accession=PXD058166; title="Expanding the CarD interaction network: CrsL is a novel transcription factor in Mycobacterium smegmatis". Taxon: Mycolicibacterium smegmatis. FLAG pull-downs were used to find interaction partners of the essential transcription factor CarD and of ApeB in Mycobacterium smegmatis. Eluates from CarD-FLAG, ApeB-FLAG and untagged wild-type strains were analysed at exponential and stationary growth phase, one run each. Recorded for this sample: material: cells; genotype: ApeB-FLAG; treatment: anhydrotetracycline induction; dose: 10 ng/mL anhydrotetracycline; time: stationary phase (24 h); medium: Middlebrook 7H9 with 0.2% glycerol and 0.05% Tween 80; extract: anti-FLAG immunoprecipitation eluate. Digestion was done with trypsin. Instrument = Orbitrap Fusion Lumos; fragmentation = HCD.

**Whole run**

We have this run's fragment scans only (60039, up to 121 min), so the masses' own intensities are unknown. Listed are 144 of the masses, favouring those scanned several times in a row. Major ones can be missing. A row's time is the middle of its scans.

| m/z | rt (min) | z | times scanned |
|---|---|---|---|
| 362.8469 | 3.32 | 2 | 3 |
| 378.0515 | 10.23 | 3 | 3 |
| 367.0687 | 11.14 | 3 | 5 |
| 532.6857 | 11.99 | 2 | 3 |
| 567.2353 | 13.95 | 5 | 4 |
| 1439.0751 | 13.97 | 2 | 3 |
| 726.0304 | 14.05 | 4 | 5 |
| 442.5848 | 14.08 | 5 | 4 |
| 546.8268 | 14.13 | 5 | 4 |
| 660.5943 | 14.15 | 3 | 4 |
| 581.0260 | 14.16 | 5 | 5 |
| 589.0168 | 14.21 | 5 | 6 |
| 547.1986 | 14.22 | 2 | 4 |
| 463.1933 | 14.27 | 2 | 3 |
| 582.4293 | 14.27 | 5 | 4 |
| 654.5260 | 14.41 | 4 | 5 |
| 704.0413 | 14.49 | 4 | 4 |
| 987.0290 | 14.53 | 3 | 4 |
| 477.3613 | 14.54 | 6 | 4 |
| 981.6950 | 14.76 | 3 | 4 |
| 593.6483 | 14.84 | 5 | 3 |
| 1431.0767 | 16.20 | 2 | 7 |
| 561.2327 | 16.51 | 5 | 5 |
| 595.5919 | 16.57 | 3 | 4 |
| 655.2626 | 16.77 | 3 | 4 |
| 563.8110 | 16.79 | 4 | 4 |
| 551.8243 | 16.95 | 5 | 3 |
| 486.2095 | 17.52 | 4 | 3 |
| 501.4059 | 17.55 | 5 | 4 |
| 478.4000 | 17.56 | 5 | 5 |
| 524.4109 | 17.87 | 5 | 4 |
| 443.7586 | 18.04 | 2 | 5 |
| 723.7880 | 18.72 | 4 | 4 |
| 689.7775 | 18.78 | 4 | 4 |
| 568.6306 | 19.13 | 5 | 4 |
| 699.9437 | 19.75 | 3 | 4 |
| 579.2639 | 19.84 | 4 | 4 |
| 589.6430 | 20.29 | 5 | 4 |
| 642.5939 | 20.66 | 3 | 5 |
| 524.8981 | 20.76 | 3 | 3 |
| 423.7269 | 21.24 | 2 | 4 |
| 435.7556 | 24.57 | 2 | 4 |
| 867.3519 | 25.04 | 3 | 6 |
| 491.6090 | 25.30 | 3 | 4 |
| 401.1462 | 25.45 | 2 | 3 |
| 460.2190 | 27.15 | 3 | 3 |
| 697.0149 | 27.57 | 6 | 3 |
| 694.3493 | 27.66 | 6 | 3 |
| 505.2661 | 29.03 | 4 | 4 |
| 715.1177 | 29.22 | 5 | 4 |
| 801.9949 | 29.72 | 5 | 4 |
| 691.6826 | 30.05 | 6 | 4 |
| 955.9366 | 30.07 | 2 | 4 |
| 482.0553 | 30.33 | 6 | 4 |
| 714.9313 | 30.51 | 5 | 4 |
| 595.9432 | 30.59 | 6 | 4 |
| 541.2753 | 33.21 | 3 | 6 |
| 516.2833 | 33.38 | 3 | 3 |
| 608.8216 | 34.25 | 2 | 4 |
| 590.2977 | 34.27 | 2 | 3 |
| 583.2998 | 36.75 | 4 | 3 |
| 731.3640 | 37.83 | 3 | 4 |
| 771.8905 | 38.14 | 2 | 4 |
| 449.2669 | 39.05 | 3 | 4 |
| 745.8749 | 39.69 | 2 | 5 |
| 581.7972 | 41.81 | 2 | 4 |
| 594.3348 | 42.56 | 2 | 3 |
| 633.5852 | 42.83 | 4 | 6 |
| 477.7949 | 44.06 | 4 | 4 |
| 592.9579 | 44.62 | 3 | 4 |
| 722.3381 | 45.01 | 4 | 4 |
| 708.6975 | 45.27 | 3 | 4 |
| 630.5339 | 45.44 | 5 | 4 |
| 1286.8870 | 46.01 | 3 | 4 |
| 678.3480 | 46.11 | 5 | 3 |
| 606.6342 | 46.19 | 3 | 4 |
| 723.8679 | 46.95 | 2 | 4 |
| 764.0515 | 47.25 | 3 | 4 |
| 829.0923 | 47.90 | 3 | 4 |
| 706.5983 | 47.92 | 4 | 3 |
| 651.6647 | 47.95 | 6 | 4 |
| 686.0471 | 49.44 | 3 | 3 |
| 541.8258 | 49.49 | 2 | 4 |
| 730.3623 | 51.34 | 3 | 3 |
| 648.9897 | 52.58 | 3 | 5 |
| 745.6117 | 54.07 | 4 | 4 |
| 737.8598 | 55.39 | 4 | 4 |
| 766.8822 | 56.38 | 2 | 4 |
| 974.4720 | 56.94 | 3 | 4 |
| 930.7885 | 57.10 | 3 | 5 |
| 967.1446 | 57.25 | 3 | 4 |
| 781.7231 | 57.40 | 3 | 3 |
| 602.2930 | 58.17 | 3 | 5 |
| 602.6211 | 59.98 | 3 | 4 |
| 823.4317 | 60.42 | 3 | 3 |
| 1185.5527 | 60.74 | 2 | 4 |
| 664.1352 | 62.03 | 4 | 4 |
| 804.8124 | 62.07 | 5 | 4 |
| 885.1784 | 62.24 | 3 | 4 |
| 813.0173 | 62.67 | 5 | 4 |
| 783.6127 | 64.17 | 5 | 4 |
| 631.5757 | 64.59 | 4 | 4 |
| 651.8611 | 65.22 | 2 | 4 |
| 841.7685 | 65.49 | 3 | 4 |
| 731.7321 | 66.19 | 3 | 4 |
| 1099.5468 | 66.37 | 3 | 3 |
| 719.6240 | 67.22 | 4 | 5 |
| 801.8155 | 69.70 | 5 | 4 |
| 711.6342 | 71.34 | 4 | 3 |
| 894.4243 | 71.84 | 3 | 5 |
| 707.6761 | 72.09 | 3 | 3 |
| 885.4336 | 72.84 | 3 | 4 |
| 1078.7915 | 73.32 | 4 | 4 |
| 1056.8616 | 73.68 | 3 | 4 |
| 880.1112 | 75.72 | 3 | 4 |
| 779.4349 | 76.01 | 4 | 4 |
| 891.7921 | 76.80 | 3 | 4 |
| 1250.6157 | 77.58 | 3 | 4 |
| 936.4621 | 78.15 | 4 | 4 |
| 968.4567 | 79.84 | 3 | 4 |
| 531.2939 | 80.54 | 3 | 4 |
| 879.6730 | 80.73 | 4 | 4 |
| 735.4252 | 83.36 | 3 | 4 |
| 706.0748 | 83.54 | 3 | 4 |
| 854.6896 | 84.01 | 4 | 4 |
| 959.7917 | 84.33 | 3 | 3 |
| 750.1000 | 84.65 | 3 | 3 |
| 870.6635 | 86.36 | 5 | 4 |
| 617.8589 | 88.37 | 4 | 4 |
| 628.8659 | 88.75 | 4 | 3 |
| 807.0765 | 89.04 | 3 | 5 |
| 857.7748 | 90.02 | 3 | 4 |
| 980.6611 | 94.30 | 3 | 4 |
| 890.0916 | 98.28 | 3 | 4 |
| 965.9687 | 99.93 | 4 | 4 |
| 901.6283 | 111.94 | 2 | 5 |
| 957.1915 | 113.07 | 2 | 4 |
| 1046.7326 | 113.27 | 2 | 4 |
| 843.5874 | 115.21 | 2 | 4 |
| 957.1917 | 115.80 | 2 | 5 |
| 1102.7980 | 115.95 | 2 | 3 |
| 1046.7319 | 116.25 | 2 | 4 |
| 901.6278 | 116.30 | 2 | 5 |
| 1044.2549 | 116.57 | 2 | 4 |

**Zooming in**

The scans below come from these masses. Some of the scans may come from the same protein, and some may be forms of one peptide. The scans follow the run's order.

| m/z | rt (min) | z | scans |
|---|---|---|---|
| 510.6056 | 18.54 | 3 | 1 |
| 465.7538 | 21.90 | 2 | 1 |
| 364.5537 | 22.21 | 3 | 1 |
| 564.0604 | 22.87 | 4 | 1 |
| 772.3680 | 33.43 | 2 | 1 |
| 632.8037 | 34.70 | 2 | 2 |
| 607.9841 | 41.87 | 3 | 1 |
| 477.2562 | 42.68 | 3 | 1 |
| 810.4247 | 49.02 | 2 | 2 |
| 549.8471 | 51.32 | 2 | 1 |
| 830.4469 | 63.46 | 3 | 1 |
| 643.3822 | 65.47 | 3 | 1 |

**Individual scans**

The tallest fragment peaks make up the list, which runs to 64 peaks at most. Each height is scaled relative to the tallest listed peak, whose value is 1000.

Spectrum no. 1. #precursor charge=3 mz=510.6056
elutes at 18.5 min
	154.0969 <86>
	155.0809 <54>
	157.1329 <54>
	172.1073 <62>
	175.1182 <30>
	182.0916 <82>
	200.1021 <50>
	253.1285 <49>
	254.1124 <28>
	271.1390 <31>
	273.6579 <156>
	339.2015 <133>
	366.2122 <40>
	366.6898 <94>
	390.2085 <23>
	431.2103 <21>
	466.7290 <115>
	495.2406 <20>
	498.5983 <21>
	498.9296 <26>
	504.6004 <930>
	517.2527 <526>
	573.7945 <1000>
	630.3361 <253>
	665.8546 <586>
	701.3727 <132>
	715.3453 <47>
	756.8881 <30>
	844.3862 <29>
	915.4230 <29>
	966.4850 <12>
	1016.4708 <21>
First choice: QAAILTAEADRQSR
Match confidence: secure, 99%
Source protein: SPFH domain/band 7 family protein (MSMEI_3074, I7FLD9)
Identified fragments: 573.7945 y10^2+, 504.6004 prec-18^3+, 665.8546 y12^2+, 517.2527 y9^2+, 630.3361 y11^2+, 273.6579 y4^2+, 701.3727 y13^2+, 466.7290 y8^2+, 366.6898 y6^2+, 182.0916 b2-18, 172.1073 a2, 200.1021 b2, 253.1285 b3-18, 715.3453 y6-17, 366.2122 b4-18, 271.1390 b3, 175.1182 y1, 915.4230 y8-17, 844.3862 y7-17, 254.1124 b3-17, 390.2085 y3, 431.2103 y7^2+, 1016.4708 y9-17, 966.4850 b10-18

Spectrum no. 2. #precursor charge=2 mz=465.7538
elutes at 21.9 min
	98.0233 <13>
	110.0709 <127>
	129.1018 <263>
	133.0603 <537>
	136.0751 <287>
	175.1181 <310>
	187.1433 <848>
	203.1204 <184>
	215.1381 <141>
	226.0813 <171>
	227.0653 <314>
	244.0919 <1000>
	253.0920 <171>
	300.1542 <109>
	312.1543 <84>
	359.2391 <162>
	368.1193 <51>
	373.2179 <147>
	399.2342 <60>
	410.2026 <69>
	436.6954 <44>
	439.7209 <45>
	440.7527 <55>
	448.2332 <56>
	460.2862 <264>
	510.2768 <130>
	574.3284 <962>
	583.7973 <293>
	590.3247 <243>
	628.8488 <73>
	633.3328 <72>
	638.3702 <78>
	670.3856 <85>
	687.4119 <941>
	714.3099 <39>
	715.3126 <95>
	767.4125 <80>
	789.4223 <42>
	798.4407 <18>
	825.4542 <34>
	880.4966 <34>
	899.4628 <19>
First choice: DQINTALR
Match confidence: secure, 99%
Source protein: SPFH domain/band 7 family protein (MSMEI_3074, I7FLD9)
Identified fragments: 244.0919 b2, 574.3284 y5, 687.4119 y6, 227.0653 b2-17, 175.1181 y1, 460.2862 y4, 226.0813 b2-18, 359.2391 y3, 670.3856 y6-17, 399.2342 y7-18^2+, 798.4407 y7-17

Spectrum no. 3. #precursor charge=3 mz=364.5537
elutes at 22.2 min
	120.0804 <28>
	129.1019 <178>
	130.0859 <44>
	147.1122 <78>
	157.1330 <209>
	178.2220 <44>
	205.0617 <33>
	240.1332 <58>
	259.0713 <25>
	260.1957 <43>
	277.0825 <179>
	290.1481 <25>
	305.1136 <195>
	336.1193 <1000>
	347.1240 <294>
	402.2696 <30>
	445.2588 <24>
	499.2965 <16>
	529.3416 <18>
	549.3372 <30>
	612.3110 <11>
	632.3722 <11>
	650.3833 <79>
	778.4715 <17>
First choice: AIEKTFAAIK
Match confidence: secure, 99%
Source protein: SPFH domain/band 7 family protein (MSMEI_3074, I7FLD9)
Identified fragments: 157.1330 a2, 129.1019 y1-18, 650.3833 y6, 147.1122 y1, 130.0859 y1-17, 260.1957 y2, 402.2696 y4, 549.3372 y5, 120.0804 immonium F, 290.1481 internal FAA, 445.2588 y8-18^2+, 778.4715 y7, 632.3722 y6-18

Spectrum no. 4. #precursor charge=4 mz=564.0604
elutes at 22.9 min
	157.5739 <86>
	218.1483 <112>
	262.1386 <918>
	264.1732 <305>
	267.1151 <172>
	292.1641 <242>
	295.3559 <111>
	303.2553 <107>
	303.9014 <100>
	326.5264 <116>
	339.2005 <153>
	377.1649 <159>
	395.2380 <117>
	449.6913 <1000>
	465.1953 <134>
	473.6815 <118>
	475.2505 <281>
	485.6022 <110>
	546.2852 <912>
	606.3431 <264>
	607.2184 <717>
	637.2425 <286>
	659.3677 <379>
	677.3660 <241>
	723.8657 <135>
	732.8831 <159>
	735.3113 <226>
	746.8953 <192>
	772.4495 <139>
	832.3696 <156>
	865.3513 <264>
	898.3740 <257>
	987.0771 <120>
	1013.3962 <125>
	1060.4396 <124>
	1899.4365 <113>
First choice: EAAIKQAEGQKQAQILAAEGAK
Match confidence: probable, 90%
Source protein: SPFH domain/band 7 family protein (MSMEI_3074, I7FLD9)
Identified fragments: 546.2852 y6, 659.3677 y7, 475.2505 y5, 772.4495 y8, 218.1483 y2

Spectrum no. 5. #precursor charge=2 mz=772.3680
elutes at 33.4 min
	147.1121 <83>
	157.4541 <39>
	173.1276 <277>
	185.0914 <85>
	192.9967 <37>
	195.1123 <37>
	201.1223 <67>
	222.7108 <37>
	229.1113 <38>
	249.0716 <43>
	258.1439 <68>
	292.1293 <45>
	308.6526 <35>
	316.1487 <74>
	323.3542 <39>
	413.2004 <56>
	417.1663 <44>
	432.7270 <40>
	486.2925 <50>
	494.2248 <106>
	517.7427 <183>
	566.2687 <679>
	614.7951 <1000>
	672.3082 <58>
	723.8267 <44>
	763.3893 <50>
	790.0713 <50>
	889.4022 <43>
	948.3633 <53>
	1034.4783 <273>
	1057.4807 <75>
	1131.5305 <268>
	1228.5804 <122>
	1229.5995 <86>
First choice: SIDPPPSIQDSMEK
Match confidence: probable, 90%
Source protein: SPFH domain/band 7 family protein (MSMEI_3074, I7FLD9)
Identified fragments: 614.7951 y11^2+, 566.2687 y10^2+, 173.1276 a2, 1034.4783 y9, 1131.5305 y10, 517.7427 y9^2+, 1228.5804 y11, 494.2248 y4, 185.0914 internal PS, 147.1121 y1, 316.1487 b3, 258.1439 y2-18, 201.1223 b2, 672.3082 y12^2+, 413.2004 b4, 195.1123 internal PP

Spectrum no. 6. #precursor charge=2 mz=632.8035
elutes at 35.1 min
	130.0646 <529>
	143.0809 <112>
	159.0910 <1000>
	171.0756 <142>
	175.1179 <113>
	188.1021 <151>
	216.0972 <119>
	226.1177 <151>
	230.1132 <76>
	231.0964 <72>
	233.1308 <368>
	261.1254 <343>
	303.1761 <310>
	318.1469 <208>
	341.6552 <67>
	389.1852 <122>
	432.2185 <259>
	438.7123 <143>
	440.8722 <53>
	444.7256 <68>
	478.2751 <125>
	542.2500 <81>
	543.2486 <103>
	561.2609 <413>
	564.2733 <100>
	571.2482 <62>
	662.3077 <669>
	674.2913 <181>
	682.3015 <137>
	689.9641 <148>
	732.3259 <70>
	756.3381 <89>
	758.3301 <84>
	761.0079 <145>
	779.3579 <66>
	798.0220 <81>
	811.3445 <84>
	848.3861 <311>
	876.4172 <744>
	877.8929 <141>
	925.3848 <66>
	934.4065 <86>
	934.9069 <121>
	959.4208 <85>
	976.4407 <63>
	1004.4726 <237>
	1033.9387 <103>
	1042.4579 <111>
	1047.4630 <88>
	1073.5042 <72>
First choice: M(+15.99)LGAPGEDGVFR
Match confidence: secure, 99%
Source protein: SPFH domain/band 7 family protein (MSMEI_3074, I7FLD9)
Identified fragments: 876.4172 y8, 233.1308 a2, 261.1254 b2, 1004.4726 y10, 318.1469 b3, 226.1177 internal GAP, 438.7123 y8^2+, 478.2751 y4, 389.1852 b4, 175.1179 y1, 779.3579 y7
Apparently also in the isolation window: NTDELRENWNESHRWDPQWTEEQR, charge 5, m/z 631.89; its peaks: 216.0972 b2, 303.1761 y2, 432.2185 y3, 561.2609 y4, 662.3077 y5, 848.3861 y6, 976.4407 y7

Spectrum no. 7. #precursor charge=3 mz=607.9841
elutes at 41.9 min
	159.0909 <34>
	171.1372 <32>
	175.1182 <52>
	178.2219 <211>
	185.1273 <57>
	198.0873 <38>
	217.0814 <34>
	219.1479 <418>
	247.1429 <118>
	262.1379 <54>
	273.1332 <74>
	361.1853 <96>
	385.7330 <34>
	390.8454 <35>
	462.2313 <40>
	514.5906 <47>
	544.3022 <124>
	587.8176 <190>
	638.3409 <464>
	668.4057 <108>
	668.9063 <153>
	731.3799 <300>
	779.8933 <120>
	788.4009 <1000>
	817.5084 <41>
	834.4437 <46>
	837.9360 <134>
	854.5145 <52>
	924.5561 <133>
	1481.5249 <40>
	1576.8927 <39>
First choice: FVNWTSPRPFGVGTTR
Match confidence: secure, 99%
Source protein: Polyketide cyclase / dehydrase and lipid transport (MSMEI_6046, I7GAA8)
Identified fragments: 788.4009 y14^2+, 638.3409 y12^2+, 219.1479 a2, 731.3799 y13^2+, 587.8176 y11^2+, 837.9360 y15^2+, 544.3022 y10^2+, 779.8933 y14-17^2+, 247.1429 b2, 361.1853 b3, 175.1182 y1, 834.4437 y8, 159.0909 immonium W

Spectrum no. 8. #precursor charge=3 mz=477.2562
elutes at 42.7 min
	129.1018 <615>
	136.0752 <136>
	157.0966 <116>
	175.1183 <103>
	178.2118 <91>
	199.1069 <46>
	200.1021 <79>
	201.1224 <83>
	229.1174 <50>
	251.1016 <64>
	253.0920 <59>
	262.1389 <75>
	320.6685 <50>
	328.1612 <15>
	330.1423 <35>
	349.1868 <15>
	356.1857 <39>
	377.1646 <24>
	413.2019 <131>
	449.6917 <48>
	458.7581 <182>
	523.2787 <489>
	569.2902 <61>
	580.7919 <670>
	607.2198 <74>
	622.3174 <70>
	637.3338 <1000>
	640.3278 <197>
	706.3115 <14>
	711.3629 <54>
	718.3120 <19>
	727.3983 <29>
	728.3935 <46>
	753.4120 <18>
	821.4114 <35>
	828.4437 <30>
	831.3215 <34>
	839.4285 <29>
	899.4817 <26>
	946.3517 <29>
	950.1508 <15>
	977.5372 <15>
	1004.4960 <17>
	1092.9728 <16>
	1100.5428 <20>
First choice: GVLDEATGRWGLR
Match confidence: probable, 90%
Source protein: SPFH domain/band 7 family protein (MSMEI_3074, I7FLD9)
Identified fragments: 637.3338 y11^2+, 580.7919 y10^2+, 129.1018 a2, 523.2787 y9^2+, 458.7581 y8^2+, 157.0966 b2, 175.1183 y1, 201.1224 internal LD-28, 229.1174 internal LD, 828.4437 y7-17, 727.3983 y6-17, 899.4817 y8-17

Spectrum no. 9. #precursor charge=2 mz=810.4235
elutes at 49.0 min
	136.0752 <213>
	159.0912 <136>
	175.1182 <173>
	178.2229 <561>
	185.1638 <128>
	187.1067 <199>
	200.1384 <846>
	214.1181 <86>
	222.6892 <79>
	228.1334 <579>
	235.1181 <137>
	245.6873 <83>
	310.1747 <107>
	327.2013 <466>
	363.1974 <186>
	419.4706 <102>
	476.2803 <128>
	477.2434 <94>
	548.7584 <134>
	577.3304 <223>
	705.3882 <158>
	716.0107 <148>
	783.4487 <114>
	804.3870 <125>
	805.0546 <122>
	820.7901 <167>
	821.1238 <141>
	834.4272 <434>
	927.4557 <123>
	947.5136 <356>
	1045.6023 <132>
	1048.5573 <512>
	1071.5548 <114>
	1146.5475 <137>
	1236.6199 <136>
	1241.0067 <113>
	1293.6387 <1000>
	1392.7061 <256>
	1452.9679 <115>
First choice: NLVGGMTLEQTLTSR
Match confidence: secure, 99%
Source protein: SPFH domain/band 7 family protein (MSMEI_3074, I7FLD9)
Identified fragments: 1293.6387 y12, 200.1384 a2, 228.1334 b2, 1048.5573 y9, 327.2013 b3, 834.4272 y7, 947.5136 y8, 1392.7061 y13, 577.3304 y5, 363.1974 y3, 175.1182 y1, 705.3882 y6, 1236.6199 y11, 476.2803 y4, 310.1747 b3-17, 214.1181 internal VGG

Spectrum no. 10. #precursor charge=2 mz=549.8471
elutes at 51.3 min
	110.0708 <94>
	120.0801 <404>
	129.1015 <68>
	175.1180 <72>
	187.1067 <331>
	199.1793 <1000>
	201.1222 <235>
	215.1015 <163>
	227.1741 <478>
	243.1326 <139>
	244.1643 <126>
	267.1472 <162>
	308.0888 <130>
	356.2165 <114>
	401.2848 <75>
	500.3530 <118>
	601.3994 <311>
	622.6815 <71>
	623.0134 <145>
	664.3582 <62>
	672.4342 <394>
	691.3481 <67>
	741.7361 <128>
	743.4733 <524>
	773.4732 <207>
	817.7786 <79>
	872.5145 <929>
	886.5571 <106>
First choice: LLEAATVLLR
Match confidence: secure, 99%
Source protein: Transcriptional regulator, TetR family protein (MSMEG_1430, A0QSC4)
Identified fragments: 199.1793 a2, 872.5145 y8, 743.4733 y7, 227.1741 b2, 672.4342 y6, 601.3994 y5, 201.1222 internal TV, 243.1326 internal LE, 500.3530 y4, 356.2165 b3, 401.2848 y3, 175.1180 y1

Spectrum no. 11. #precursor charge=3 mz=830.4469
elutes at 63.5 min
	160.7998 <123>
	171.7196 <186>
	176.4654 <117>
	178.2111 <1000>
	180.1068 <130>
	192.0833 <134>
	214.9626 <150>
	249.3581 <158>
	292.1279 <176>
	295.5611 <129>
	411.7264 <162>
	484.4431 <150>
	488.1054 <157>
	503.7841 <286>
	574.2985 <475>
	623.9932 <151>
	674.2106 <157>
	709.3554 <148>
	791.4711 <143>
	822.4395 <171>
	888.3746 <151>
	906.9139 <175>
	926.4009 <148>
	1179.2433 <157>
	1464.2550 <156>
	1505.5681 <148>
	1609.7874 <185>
First choice: AGRPTPELLAYQYLQTLPQMAK
Match confidence: uncertain, 60%
Also possible: none of these, uncertain, 40%
Source protein: SPFH domain/band 7 family protein (MSMEI_3074, I7FLD9), if the peptide is right
Identified fragments: 574.2985 y5, 503.7841 b10^2+, 822.4395 b8, 411.7264 b8^2+, 709.3554 b7

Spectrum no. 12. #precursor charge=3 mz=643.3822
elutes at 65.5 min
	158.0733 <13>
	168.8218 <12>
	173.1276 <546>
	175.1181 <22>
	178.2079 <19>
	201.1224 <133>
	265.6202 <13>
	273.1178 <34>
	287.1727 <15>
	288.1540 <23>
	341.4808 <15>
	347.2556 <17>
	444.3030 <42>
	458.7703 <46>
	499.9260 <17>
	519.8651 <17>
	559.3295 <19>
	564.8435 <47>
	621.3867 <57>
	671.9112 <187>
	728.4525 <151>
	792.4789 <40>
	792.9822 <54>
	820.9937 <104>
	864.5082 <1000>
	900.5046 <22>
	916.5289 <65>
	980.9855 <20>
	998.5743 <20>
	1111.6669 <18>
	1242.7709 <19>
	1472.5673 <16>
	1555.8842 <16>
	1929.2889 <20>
First choice: TVSGQLTLLVPFIDRIR
Match confidence: secure, 99%
Source protein: SPFH domain/band 7 family protein (MSMEI_3074, I7FLD9)
Identified fragments: 864.5082 y15^2+, 173.1276 a2, 671.9112 y11^2+, 728.4525 y12^2+, 201.1224 b2, 820.9937 y14^2+, 916.5289 y7, 621.3867 y10^2+, 792.9822 y13^2+ isotope, 564.8435 y9^2+, 458.7703 y7^2+, 444.3030 y3, 792.4789 y13^2+, 273.1178 internal SGQ, 288.1540 b3, 175.1181 y1, 998.5743 y8-17, 559.3295 y4, 1111.6669 y9-17

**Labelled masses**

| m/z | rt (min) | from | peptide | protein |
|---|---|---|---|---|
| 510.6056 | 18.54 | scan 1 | QAAILTAEADRQSR | SPFH domain/band 7 family protein (I7FLD9) |
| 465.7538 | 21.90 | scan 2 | DQINTALR | SPFH domain/band 7 family protein (I7FLD9) |
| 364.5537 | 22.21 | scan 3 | AIEKTFAAIK | SPFH domain/band 7 family protein (I7FLD9) |
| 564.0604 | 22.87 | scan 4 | EAAIKQAEGQKQAQILAAEGAK | SPFH domain/band 7 family protein (I7FLD9) |
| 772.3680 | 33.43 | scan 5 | SIDPPPSIQDSMEK | SPFH domain/band 7 family protein (I7FLD9) |
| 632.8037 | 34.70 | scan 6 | M(+15.99)LGAPGEDGVFR | SPFH domain/band 7 family protein (I7FLD9) |
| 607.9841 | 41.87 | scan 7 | FVNWTSPRPFGVGTTR | Polyketide cyclase / dehydrase and lipid transport (I7GAA8) |
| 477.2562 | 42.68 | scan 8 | GVLDEATGRWGLR | SPFH domain/band 7 family protein (I7FLD9) |
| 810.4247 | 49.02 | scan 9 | NLVGGMTLEQTLTSR | SPFH domain/band 7 family protein (I7FLD9) |
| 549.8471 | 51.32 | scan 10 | LLEAATVLLR | Transcriptional regulator, TetR family protein (A0QSC4) |
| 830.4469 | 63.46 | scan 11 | AGRPTPELLAYQYLQTLPQMAK (uncertain) | SPFH domain/band 7 family protein (I7FLD9), if the peptide is right |
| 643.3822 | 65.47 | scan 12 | TVSGQLTLLVPFIDRIR | SPFH domain/band 7 family protein (I7FLD9) |

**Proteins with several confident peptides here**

- Scans 1, 2, 3, 4, 5, 6, 8, 9 and 12: 9 peptides of SPFH domain/band 7 family protein (MSMEI_3074, I7FLD9). These scans cover residues 46-62, 124-159, 167-180, 200-235, 256-265 and 310-321 of its 408 residues. Scan 11 may belong here too.